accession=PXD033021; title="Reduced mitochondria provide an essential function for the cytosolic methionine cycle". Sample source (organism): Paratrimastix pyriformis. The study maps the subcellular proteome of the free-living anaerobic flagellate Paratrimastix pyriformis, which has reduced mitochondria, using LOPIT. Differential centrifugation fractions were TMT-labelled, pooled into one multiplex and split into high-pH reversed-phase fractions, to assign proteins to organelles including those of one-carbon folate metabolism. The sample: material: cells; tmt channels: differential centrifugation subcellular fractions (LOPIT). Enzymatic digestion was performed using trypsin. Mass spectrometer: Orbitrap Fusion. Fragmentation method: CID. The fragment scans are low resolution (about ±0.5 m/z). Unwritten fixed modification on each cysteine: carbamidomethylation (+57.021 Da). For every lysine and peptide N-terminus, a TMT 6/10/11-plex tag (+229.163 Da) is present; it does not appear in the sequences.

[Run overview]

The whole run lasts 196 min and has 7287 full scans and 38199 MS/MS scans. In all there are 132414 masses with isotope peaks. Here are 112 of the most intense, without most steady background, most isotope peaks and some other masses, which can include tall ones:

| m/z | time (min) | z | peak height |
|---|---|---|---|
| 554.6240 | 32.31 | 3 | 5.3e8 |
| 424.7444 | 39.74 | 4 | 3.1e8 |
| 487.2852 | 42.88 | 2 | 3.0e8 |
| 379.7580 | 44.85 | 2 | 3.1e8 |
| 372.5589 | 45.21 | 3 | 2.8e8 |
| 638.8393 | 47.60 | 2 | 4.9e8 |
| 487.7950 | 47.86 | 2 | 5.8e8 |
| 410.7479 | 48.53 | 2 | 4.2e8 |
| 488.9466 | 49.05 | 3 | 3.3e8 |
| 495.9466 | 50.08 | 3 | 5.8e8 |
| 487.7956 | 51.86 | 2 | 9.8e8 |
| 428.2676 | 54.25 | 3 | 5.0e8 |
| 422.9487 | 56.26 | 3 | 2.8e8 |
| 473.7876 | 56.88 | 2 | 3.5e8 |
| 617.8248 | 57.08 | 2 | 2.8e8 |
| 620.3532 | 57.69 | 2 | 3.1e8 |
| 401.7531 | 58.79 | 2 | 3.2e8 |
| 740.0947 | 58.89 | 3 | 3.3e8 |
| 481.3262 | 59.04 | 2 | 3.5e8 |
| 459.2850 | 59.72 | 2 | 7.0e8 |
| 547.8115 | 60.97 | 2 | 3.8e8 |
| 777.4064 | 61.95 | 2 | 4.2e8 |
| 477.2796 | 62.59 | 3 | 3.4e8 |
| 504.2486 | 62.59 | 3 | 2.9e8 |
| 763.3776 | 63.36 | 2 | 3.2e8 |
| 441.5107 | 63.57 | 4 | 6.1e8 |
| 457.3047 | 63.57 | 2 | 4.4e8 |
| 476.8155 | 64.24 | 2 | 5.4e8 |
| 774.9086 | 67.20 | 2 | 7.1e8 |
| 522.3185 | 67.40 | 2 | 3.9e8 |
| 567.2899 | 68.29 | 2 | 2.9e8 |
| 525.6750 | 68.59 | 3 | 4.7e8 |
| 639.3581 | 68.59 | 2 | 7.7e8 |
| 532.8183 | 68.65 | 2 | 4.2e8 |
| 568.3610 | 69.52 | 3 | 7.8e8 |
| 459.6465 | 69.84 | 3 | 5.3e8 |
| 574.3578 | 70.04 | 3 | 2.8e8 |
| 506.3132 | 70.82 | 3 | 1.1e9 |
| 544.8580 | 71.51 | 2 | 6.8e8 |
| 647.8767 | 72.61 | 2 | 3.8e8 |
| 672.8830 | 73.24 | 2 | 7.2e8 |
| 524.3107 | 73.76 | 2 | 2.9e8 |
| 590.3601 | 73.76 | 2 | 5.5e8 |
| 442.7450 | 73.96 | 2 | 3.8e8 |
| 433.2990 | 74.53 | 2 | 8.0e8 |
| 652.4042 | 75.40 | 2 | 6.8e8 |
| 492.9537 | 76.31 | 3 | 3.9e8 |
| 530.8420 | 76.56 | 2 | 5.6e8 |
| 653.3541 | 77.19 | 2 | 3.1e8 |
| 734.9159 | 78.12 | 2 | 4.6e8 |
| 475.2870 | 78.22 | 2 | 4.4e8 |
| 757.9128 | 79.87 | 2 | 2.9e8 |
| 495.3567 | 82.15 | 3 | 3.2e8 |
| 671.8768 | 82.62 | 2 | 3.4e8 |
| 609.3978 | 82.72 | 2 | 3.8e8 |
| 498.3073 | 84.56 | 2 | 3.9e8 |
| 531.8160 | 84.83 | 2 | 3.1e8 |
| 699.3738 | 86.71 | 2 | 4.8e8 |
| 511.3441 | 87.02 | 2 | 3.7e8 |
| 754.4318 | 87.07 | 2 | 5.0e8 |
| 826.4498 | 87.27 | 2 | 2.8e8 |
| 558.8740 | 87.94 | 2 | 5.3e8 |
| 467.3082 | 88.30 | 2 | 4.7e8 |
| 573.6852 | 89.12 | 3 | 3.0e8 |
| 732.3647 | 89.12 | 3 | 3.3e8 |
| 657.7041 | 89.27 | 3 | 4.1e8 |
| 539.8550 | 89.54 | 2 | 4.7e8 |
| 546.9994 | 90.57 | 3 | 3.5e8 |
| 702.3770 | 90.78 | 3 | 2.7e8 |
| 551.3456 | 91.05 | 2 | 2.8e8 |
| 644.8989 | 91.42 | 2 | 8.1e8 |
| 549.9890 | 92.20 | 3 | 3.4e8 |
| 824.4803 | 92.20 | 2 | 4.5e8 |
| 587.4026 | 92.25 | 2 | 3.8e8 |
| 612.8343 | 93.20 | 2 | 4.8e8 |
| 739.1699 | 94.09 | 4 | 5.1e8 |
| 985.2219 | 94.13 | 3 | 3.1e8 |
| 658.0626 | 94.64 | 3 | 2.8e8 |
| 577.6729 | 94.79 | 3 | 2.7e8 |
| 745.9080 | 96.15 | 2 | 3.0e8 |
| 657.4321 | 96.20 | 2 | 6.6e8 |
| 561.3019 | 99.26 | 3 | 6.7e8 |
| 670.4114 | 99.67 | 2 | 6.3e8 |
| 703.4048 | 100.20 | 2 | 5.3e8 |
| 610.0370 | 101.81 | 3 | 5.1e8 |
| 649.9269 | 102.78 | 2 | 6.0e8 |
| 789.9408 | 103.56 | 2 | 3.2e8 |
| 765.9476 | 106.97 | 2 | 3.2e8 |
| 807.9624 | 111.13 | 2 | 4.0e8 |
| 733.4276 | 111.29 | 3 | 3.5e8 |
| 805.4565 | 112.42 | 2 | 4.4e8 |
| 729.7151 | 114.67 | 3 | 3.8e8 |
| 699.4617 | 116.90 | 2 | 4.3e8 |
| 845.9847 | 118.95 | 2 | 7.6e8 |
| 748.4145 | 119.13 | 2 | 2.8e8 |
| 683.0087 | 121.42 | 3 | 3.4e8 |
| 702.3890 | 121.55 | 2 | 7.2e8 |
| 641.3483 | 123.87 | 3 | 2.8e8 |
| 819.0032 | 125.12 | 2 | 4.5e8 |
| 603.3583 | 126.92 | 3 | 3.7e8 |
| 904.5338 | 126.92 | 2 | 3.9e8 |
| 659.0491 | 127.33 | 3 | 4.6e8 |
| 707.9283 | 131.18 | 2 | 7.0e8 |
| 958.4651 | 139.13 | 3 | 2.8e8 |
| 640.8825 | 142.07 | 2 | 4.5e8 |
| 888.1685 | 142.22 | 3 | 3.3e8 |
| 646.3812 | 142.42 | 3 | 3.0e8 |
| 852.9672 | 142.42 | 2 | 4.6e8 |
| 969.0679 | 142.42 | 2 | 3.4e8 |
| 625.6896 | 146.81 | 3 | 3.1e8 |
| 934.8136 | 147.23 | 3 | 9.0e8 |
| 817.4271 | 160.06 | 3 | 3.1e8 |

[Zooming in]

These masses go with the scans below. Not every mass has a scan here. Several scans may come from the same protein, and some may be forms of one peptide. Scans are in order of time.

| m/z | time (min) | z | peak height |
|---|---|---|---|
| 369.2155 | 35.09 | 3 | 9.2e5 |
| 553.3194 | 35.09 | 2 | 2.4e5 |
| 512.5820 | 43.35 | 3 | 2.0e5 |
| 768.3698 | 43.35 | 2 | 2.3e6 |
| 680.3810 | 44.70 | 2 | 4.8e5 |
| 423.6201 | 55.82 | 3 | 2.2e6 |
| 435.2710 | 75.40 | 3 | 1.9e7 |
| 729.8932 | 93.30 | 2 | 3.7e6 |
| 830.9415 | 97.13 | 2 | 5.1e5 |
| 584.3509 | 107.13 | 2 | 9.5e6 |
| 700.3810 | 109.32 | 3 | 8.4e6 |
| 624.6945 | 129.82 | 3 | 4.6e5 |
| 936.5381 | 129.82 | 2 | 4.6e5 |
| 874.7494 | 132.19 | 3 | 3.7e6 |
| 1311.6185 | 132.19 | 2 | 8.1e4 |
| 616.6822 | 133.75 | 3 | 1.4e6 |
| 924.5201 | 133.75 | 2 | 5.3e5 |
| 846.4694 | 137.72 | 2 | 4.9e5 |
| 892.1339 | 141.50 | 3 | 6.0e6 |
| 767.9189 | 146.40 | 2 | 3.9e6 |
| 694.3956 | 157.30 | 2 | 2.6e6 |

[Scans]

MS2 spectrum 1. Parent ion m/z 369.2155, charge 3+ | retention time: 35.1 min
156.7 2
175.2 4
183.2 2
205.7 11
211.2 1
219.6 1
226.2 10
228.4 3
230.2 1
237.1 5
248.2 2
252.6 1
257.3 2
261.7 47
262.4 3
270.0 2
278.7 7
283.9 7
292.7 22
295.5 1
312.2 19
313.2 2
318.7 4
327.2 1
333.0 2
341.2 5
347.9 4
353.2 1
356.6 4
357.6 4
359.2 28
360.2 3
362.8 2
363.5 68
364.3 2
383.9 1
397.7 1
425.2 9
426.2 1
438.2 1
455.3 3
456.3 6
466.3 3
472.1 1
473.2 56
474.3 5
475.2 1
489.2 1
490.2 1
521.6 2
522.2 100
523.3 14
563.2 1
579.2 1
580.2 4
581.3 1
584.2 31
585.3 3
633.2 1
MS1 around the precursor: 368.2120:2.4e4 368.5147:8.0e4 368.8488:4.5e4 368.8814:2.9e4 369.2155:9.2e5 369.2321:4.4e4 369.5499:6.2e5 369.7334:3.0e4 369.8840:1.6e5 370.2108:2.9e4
Peak identities:
y1 +R 175.2
y2 +H 312.2
y3 +L 425.2
y4 +P 522.2
y4^2 261.7
b1 +E 359.2
b2 +P 456.3
b3 +Q 584.2
b3^2 292.7
b4^2 +P 341.2
b6^2 +LH 466.3
parent-H2O^3 363.5
b1 isotope 360.2
y3 isotope 426.2
y4 isotope 523.3
b3 isotope 585.3
Assignment: EPQPLHR
Confidence in the match: confident, 99%
From: Uncharacterized protein (PAPYR_4028, A0ABQ8UL78)

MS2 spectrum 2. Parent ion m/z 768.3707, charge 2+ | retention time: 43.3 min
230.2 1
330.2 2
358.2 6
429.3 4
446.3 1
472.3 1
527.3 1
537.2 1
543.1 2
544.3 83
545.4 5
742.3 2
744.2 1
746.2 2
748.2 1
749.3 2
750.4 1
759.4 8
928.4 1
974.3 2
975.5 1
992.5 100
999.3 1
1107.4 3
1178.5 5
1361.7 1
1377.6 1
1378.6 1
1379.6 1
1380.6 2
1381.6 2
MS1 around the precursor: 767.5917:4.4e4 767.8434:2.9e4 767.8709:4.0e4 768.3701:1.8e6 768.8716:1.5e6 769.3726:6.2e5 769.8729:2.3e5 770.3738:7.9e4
Peak identities:
y5 537.2
y10 992.5
y11 +D 1107.4
y12 +A 1178.5
b1 +Q 358.2
b2 +A 429.3
b3 +D 544.3
b3-NH3 527.3
a1 330.2
parent-H2O^2 759.4
b3 isotope 545.4
Assignment: QADPEGTASGSMR
Confidence in the match: confident, 99%
From: Adaptor protein complex 1 (AP-1) (PAPYR_3422, A0ABQ8UMI6)

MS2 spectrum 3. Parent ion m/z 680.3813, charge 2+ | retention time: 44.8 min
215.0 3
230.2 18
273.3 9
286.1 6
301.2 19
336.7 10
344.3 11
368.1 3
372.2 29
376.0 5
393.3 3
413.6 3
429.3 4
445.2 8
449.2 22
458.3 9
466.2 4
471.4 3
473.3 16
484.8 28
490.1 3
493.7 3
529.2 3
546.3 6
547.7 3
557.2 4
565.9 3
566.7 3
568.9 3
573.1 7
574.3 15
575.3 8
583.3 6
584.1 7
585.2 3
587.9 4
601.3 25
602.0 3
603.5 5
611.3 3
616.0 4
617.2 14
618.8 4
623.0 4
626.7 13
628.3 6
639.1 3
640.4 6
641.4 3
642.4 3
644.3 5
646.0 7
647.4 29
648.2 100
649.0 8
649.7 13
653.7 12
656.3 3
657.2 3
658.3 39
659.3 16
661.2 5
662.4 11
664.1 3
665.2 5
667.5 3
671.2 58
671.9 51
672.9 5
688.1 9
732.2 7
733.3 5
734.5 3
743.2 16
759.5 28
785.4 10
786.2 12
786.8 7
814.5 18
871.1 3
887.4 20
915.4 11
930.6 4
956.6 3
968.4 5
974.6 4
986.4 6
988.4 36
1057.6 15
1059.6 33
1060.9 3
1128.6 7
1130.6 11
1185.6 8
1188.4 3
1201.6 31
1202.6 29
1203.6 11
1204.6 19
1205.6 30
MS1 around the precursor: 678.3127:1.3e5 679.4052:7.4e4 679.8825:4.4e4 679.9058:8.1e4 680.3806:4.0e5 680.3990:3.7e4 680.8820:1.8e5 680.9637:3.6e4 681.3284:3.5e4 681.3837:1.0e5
Peak identities:
y6 546.3
y7 +A 617.2
y9 +AA 759.5
y10 +Q 887.4
y11 +T 988.4
y12 +A 1059.6
b1 +A 301.2
b2 +A 372.2
b3 +T 473.3
b4 +Q 601.3
b6 +AA 743.2
b7 +A 814.5
b8 +T 915.4
b10 +AA 1057.6
b11 +A 1128.6
b12 +G 1185.6
y3-NH3 286.1
b4-H2O 583.3
a1 273.3
a5 644.3
parent-H2O^2 671.2
Assignment: AATQAAATAAAGR
Confidence in the match: confident, 99%
From: Uncharacterized protein (PAPYR_4028, A0ABQ8UL78)

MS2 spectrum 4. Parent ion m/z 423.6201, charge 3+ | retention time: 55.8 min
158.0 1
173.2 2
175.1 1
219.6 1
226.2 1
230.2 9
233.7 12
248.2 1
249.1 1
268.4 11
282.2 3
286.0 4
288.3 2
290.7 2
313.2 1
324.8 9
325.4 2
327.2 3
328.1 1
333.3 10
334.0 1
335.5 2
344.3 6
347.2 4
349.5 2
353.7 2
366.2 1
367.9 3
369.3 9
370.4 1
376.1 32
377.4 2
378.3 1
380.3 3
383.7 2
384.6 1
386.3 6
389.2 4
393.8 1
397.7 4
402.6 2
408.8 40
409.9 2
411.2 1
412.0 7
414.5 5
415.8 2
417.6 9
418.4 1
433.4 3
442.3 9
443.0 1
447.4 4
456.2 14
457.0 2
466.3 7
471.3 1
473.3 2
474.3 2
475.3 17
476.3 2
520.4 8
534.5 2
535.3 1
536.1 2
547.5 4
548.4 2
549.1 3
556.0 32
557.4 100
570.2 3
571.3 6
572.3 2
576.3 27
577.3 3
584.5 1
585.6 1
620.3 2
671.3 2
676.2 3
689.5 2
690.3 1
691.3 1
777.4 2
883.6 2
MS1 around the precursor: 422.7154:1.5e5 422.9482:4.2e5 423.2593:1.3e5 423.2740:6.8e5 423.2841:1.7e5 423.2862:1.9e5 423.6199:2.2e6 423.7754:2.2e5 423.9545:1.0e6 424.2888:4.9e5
Peak identities:
y1 +K 376.1
y2 +V 475.3
y3 +T 576.3
y4 +I 689.5
y6^2 +PP 442.3
b1 +R 386.3
b4^2 +PPI 347.2
b5^2 +T 397.7
b6^2 +V 447.4
b2-NH3 466.3
parent-H2O^3 417.6
y2 isotope 476.3
y3 isotope 577.3
y4 isotope 690.3
Assignment: RPPITVK
Confidence in the match: confident, 99%
From: Adaptor protein complex 1 (AP-1) (PAPYR_3422, A0ABQ8UMI6)

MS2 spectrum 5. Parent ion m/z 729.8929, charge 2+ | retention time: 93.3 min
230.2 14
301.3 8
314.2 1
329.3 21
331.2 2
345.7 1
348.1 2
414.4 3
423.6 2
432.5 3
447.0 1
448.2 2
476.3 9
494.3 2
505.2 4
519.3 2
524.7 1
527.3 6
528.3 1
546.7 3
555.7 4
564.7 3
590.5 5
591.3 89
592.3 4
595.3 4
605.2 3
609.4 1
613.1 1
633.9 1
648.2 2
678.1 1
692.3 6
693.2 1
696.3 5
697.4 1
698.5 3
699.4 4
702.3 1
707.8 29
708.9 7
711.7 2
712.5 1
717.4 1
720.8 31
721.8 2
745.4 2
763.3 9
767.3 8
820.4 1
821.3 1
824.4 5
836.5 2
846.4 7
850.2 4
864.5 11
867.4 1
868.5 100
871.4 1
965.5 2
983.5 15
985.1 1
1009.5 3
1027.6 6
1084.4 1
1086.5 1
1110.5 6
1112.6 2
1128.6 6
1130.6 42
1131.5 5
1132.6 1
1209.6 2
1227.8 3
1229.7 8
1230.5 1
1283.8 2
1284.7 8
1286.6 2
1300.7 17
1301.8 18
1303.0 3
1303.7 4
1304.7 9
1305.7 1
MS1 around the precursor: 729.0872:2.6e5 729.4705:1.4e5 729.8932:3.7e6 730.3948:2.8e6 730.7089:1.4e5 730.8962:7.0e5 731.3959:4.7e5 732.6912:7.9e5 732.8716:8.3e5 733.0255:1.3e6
Peak identities:
y3 +VGR 331.2
y5 +YT 595.3
y6 +T 696.3
y7 +A 767.3
y8 +T 868.5
y9 +D 983.5
y10 +F 1130.6
b1 +V 329.3
b2 +F 476.3
b3 +D 591.3
b4 +T 692.3
b5 +A 763.3
b6 +T 864.5
b7 +Y 1027.6
b8 +T 1128.6
b9 +V 1227.8
b10 +G 1284.7
y4-H2O 414.4
y9-H2O 965.5
y10-H2O 1112.6
b6-H2O 846.4
b7-H2O 1009.5
b8-H2O 1110.5
b9-H2O 1209.6
a1 301.3
parent-H2O^2 720.8
b3 isotope 592.3
b4 isotope 693.2
y6 isotope 697.4
y10 isotope 1131.5
Assignment: VFDTATYTVGR
Confidence in the match: confident, 99%
From: Transmembrane CLPTM1 family protein (PAPYR_3652, A0ABQ8UM54)

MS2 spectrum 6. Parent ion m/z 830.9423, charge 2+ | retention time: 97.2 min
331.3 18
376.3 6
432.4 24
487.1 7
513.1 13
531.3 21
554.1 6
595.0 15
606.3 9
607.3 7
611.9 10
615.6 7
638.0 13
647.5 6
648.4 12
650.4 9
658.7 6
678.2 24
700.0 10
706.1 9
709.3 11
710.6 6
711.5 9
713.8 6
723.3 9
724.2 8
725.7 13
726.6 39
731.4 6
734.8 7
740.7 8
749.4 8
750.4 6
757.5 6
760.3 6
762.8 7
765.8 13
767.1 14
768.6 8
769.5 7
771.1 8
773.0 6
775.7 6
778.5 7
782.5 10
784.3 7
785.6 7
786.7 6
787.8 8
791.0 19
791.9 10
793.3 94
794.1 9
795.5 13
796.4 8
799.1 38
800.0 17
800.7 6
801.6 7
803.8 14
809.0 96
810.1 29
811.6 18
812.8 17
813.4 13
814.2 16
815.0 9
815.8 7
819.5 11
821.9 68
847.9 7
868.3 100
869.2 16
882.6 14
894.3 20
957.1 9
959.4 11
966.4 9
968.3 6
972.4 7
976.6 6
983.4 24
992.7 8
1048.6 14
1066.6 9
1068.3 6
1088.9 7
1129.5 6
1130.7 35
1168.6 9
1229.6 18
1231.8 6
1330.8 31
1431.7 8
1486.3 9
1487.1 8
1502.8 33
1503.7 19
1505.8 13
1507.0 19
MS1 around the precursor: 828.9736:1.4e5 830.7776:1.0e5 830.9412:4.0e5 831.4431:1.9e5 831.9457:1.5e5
Relative to scan 5, the neutral mass is about 202.10 Da heavier. Shared peaks include scan 5's y8, y9 and y10. Shifted by that mass: that scan's b1 to 531.3 (b3 here), b3 to 793.3 (b5 here), b6 to 1066.6 (b8 here).
Peak identities:
y8 868.3
y9 +D 983.4
y10 +F 1130.7
y12 +TV 1330.8
b3 +TTV 531.3
b5 +FD 793.3
b8 +TAT 1066.6
y7-H2O 749.4
y9-NH3 966.4
b8-H2O 1048.6
a4 650.4
y3 or b1 331.3
y4 or b2 432.4
b4 or y6-H2O 678.2
y11 or b9 1229.6
parent-H2O^2 821.9
y8 isotope 869.2
Assignment: TTVFDTATYTVGR
Confidence in the match: confident, 99%
From: Transmembrane CLPTM1 family protein (PAPYR_3652, A0ABQ8UM54)

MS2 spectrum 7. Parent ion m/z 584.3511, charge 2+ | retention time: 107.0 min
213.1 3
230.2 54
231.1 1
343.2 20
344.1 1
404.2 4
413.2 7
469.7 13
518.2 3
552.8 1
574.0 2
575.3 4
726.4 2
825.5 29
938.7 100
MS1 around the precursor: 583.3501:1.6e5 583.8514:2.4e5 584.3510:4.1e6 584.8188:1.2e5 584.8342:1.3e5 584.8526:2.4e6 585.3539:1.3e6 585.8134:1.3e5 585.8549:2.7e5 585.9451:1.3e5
Peak identities:
y2 +PN 230.2
b5 726.4
b7 +VL 938.7
y2-NH3 213.1
y3 or b1 343.2
y8 or b6 825.5
parent-H2O^2 575.3
Assignment: LPQGTVLPN
Confidence in the match: confident, 99%
From: Transmembrane CLPTM1 family protein (PAPYR_3652, A0ABQ8UM54)

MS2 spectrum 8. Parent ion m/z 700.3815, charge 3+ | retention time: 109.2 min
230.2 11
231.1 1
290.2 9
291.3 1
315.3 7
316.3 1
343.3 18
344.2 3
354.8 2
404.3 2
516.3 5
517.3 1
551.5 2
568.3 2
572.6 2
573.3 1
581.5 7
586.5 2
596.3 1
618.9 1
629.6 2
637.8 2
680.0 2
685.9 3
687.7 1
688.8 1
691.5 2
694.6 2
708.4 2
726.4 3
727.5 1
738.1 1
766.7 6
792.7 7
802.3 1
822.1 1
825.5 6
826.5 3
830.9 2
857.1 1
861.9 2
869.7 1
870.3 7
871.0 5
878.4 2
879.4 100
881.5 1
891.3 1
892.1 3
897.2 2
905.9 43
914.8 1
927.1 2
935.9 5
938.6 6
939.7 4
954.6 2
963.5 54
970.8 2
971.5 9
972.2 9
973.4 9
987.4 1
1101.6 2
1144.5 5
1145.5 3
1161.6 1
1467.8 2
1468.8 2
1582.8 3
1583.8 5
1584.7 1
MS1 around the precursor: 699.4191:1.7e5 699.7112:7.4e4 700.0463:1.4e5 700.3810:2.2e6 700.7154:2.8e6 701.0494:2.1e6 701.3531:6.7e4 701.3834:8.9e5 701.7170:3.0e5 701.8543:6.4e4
Peak identities:
y2 +DR 290.2
y4 +PE 516.3
y9^2 581.5
y13^2 766.7
y15^2 +PQ 879.4
y15^3 586.5
b1 +L 343.3
b3 +PQ 568.3
b5 +GT 726.4
b6 +V 825.5
b7 +L 938.6
b12 1583.8
b12^2 792.7
b14^2 +PE 905.9
b15^2 +D 963.5
y9-NH3 1144.5
b5-H2O 708.4
a1 315.3
parent-H2O^3 694.6
y4 isotope 517.3
b5 isotope 727.5
b6 isotope 826.5
b7 isotope 939.7
y9-NH3 isotope 1145.5
b12 isotope 1584.7
Assignment: LPQGTVLPNMFRPEDR
Confidence in the match: confident, 99%
From: Transmembrane CLPTM1 family protein (PAPYR_3652, A0ABQ8UM54)

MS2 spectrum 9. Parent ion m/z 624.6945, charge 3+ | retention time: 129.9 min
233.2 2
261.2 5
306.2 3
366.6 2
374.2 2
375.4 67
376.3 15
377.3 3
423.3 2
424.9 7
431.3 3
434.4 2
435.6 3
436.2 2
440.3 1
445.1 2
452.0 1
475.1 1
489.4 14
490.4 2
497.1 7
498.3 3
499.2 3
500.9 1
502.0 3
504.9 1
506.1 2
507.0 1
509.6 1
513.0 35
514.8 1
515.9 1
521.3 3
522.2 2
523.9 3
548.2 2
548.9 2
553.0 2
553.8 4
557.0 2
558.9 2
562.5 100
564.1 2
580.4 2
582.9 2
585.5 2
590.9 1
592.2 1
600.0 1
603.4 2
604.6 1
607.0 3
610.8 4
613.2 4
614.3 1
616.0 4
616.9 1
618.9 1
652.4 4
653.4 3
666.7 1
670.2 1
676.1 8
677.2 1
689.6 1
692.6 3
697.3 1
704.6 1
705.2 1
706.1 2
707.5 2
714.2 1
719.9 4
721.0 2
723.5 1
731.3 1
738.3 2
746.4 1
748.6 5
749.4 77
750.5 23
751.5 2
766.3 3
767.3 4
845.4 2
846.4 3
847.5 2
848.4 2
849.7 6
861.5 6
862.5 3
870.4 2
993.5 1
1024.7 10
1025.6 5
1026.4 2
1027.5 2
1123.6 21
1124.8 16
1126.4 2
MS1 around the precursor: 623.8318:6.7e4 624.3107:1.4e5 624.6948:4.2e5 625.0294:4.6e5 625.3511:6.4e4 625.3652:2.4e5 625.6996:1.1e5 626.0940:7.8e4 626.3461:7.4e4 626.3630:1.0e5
Peak identities:
y1 +K 376.3
y2 +L 489.4
y3 +Y 652.4
y4 +P 749.4
y4^2 375.4
b6 861.5
b6^2 431.3
b7 +Y 1024.7
b7^2 513.0
b8 +V 1123.6
b8^2 562.5
b9^2 +P 610.8
y1 isotope 377.3
y2 isotope 490.4
y4 isotope 750.5
b6 isotope 862.5
b7 isotope 1025.6
b8 isotope 1124.8
Assignment: LEQGGFYVPYLK
Confidence in the match: confident, 99%
From: Uncharacterized protein (PAPYR_6556, A0ABQ8UJJ6)

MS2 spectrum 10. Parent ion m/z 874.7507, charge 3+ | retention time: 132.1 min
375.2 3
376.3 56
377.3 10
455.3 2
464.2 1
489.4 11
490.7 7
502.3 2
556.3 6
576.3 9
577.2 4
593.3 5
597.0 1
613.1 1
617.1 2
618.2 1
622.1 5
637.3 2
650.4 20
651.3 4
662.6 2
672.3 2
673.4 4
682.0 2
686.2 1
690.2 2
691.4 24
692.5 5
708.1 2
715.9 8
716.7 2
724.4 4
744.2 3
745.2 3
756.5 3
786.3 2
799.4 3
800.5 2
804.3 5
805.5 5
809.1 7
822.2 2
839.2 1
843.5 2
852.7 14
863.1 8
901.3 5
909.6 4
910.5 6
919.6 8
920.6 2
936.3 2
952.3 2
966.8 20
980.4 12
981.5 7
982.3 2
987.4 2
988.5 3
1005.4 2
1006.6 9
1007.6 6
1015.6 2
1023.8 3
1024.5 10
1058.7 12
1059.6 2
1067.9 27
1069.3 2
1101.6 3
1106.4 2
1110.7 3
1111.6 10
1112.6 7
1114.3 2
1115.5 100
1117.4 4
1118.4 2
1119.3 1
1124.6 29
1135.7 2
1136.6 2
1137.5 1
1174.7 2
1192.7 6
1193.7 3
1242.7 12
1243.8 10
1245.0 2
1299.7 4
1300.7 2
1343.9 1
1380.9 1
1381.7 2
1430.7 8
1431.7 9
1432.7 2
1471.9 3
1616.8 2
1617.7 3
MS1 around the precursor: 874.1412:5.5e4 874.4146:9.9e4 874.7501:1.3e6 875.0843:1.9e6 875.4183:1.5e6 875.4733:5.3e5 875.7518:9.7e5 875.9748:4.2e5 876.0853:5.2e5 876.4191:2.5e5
Peak identities:
y1 +K 376.3
y2 +I 489.4
y4 +DS 691.4
y6 +DI 919.6
y7 +S 1006.6
y8 +E 1135.7
y9 +G 1192.7
y12^2 +MGM 756.5
b3 +SFE 593.3
b4 +M 724.4
b7 +QGA 980.4
b8 +M 1111.6
b9 +M 1242.7
b10 +G 1299.7
b10^2 650.4
b11 +M 1430.7
b11^2 715.9
b14^2 +GES 852.7
b16^2 +DI 966.8
b18^2 +DS 1067.9
y4-H2O 673.4
y7-H2O 988.5
y9-H2O 1174.7
b18-H2O^2 1058.7
y3 or b3-NH3 576.3
y1 isotope 377.3
y4 isotope 692.5
y6 isotope 920.6
b7 isotope 981.5
y7 isotope 1007.6
b8 isotope 1112.6
y9 isotope 1193.7
b9 isotope 1243.8
b10 isotope 1300.7
b11 isotope 1431.7
Assignment: SFEMQGAMMGMGESDIDSIK
Confidence in the match: confident, 99%
From: Transmembrane CLPTM1 family protein (PAPYR_3652, A0ABQ8UM54)

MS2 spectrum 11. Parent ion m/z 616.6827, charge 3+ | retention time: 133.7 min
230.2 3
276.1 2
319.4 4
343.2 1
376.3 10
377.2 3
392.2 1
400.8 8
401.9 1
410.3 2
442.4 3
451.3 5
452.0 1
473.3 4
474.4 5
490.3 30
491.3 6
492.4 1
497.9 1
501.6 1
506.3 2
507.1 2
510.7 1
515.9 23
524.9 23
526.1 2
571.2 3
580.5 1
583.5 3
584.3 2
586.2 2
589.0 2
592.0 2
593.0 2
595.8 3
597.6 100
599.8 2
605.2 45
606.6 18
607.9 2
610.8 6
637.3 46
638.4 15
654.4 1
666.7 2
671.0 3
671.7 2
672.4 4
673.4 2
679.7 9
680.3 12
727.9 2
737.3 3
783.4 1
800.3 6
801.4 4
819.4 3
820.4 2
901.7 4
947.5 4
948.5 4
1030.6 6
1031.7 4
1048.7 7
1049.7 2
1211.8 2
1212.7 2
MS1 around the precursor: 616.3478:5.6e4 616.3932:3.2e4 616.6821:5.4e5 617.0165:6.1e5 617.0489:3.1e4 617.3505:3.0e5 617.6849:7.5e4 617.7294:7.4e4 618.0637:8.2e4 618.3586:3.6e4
Peak identities:
y1 +K 376.3
y2 +N 490.3
y3 +F 637.3
y3^2 319.4
y4 +Y 800.3
y4^2 400.8
y5 +T 901.7
y5^2 451.3
b2 +LV 442.4
b3 +E 571.2
b4 +T 672.4
b5 +F 819.4
b5^2 410.3
b6 +Q 947.5
b6^2 474.4
b7 +T 1048.7
b7^2 524.9
b8 +Y 1211.8
b8^2 606.6
b9^2 +F 680.3
y2-NH3 473.3
b7-H2O 1030.6
b8-H2O^2 597.6
b9-H2O^2 671.0
parent-H2O^3 610.8
y1 isotope 377.2
y2 isotope 491.3
y3 isotope 638.4
b4 isotope 673.4
y4 isotope 801.4
b5 isotope 820.4
b7-H2O isotope 1031.7
b7 isotope 1049.7
b8 isotope 1212.7
Assignment: LVETFQTYFNK
Confidence in the match: confident, 99%
From: Adaptor protein complex 1 (AP-1) (PAPYR_3422, A0ABQ8UMI6)

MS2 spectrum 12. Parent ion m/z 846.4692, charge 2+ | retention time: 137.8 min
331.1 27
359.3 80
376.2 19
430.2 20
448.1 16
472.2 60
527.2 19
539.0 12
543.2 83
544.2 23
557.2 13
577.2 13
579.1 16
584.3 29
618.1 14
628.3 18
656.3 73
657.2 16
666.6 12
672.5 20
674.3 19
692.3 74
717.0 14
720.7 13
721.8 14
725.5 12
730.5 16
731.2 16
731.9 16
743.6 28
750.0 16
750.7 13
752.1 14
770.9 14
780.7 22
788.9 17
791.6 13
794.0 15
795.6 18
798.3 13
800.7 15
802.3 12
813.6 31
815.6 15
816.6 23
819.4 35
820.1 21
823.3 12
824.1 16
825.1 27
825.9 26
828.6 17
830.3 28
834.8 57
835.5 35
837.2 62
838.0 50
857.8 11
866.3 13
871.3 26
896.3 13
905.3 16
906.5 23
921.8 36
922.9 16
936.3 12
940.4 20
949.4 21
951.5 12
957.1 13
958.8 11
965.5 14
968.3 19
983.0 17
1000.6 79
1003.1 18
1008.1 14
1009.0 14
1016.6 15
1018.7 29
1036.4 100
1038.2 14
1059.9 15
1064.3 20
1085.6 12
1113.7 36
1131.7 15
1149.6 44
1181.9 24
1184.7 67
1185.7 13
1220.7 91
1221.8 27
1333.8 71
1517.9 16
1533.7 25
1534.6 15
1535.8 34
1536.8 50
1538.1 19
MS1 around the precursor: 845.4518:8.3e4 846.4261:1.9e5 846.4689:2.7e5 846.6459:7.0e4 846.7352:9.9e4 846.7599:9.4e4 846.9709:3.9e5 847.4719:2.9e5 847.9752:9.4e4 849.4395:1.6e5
Peak identities:
y5 692.3
y7 +QE 949.4
y8 +S 1036.4
y9 +I 1149.6
y10 +A 1220.7
y11 +I 1333.8
b1 +E 359.3
b2 +I 472.2
b3 +A 543.2
b4 +I 656.3
b5 +S 743.6
b7 +QE 1000.6
b8 +L 1113.7
b9 +A 1184.7
b11 +WF 1517.9
b5-H2O 725.5
a1 331.1
parent-H2O^2 837.2
b3 isotope 544.2
b4 isotope 657.2
b9 isotope 1185.7
y10 isotope 1221.8
Assignment: EIAISQELAWFR
Confidence in the match: confident, 99%
From: Geranylgeranyl transferase type-2 subunit alpha (PAPYR_530, A0ABQ8UWR1)

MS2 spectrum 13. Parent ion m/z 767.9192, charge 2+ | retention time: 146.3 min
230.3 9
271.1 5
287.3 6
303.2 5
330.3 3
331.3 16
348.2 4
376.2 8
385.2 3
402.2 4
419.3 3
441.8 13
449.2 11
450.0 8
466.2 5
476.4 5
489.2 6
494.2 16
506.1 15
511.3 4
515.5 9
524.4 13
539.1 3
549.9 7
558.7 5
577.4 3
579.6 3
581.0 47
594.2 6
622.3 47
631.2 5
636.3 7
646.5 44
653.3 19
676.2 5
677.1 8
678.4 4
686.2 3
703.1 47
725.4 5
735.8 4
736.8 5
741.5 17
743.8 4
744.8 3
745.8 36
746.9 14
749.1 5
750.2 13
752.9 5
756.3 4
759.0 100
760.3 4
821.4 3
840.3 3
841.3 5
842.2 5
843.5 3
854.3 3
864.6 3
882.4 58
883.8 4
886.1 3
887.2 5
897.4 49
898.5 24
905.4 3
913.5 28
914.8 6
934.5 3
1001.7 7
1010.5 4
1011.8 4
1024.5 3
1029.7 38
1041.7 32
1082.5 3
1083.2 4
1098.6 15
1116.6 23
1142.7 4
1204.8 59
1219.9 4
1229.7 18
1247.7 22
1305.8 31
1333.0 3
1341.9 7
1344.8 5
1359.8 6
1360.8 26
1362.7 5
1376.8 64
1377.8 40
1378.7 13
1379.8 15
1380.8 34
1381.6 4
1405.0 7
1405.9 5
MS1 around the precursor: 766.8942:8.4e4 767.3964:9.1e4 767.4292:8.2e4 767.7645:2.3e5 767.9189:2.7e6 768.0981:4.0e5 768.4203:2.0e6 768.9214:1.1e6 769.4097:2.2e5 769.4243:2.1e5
Peak identities:
y3 +MLR 419.3
y4 +S 506.1
y5 +F 653.3
y7 +FL 913.5
y8 +Q 1041.7
y9 +Y 1204.8
b1 +T 331.3
b2 +Y 494.2
b3 +Q 622.3
b5 +FL 882.4
b6 +F 1029.7
b7 +S 1116.6
b8 +M 1247.7
b9 +L 1360.8
y3-NH3 402.2
y8-NH3 1024.5
b2-H2O 476.4
b5-H2O 864.6
b7-H2O 1098.6
b8-H2O 1229.7
a1 303.2
a2 466.2
a4 741.5
parent-H2O^2 759.0
Assignment: TYQFLFSMLR
Confidence in the match: confident, 99%
From: Transmembrane CLPTM1 family protein (PAPYR_3652, A0ABQ8UM54)

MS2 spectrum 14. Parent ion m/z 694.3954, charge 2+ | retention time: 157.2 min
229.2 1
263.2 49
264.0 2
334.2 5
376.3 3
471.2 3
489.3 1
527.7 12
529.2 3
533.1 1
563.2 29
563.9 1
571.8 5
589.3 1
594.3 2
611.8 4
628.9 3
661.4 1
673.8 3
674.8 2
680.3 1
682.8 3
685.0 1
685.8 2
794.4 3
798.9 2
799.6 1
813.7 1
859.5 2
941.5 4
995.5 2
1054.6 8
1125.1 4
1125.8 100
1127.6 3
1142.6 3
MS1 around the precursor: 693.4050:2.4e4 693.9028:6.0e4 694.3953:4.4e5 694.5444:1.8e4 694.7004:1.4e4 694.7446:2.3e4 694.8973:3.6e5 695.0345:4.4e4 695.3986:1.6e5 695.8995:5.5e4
Peak identities:
y2 +PF 263.2
y3 +A 334.2
y5 +FL 594.3
y8 +PPA 859.5
b3 +TPT 529.2
b6 +PPA 794.4
b7 +F 941.5
b8 +L 1054.6
b9 +A 1125.8
Assignment: TPTPPAFLAPF
Confidence in the match: confident, 99%
From: Transmembrane CLPTM1 family protein (PAPYR_3652, A0ABQ8UM54)

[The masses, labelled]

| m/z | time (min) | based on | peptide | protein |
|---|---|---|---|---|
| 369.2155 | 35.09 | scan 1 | EPQPLHR | Uncharacterized protein (A0ABQ8UL78) |
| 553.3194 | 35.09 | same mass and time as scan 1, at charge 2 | EPQPLHR | Uncharacterized protein (A0ABQ8UL78) |
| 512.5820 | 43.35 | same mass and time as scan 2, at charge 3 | QADPEGTASGSMR | Adaptor protein complex 1 (AP-1) (A0ABQ8UMI6) |
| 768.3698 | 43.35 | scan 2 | QADPEGTASGSMR | Adaptor protein complex 1 (AP-1) (A0ABQ8UMI6) |
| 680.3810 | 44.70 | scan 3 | AATQAAATAAAGR | Uncharacterized protein (A0ABQ8UL78) |
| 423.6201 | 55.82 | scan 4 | RPPITVK | Adaptor protein complex 1 (AP-1) (A0ABQ8UMI6) |
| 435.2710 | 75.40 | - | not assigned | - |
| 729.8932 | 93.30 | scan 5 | VFDTATYTVGR | Transmembrane CLPTM1 family protein (A0ABQ8UM54) |
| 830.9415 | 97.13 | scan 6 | TTVFDTATYTVGR | Transmembrane CLPTM1 family protein (A0ABQ8UM54) |
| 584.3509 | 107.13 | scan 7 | LPQGTVLPN | Transmembrane CLPTM1 family protein (A0ABQ8UM54) |
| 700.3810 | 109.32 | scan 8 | LPQGTVLPNMFRPEDR | Transmembrane CLPTM1 family protein (A0ABQ8UM54) |
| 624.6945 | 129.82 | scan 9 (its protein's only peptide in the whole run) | LEQGGFYVPYLK | Uncharacterized protein (A0ABQ8UJJ6) (rests on one peptide) |
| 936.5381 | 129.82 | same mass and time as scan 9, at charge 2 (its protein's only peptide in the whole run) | LEQGGFYVPYLK | Uncharacterized protein (A0ABQ8UJJ6) (rests on one peptide) |
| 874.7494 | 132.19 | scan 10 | SFEMQGAMMGMGESDIDSIK | Transmembrane CLPTM1 family protein (A0ABQ8UM54) |
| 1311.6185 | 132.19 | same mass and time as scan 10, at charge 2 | SFEMQGAMMGMGESDIDSIK | Transmembrane CLPTM1 family protein (A0ABQ8UM54) |
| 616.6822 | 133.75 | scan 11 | LVETFQTYFNK | Adaptor protein complex 1 (AP-1) (A0ABQ8UMI6) |
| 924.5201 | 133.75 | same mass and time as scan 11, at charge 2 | LVETFQTYFNK | Adaptor protein complex 1 (AP-1) (A0ABQ8UMI6) |
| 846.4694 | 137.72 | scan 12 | EIAISQELAWFR | Geranylgeranyl transferase type-2 subunit alpha (A0ABQ8UWR1) |
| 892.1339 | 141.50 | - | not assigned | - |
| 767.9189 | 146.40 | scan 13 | TYQFLFSMLR | Transmembrane CLPTM1 family protein (A0ABQ8UM54) |
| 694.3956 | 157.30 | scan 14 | TPTPPAFLAPF | Transmembrane CLPTM1 family protein (A0ABQ8UM54) |

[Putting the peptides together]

- Scans 1 and 3: 2 peptides of Uncharacterized protein (PAPYR_4028, A0ABQ8UL78). These scans cover residues 262-268 and 280-292 of its 306 residues.
- Scans 2, 4 and 11: 3 peptides of Adaptor protein complex 1 (AP-1) (PAPYR_3422, A0ABQ8UMI6). These scans cover residues 86-96, 386-392 and 436-448 of its 474 residues.
- Scans 5, 6, 7, 8, 10, 13 and 14: 7 peptides of Transmembrane CLPTM1 family protein (PAPYR_3652, A0ABQ8UM54). These scans cover residues 48-58, 71-86, 223-235 and 292-321 of its 648 residues.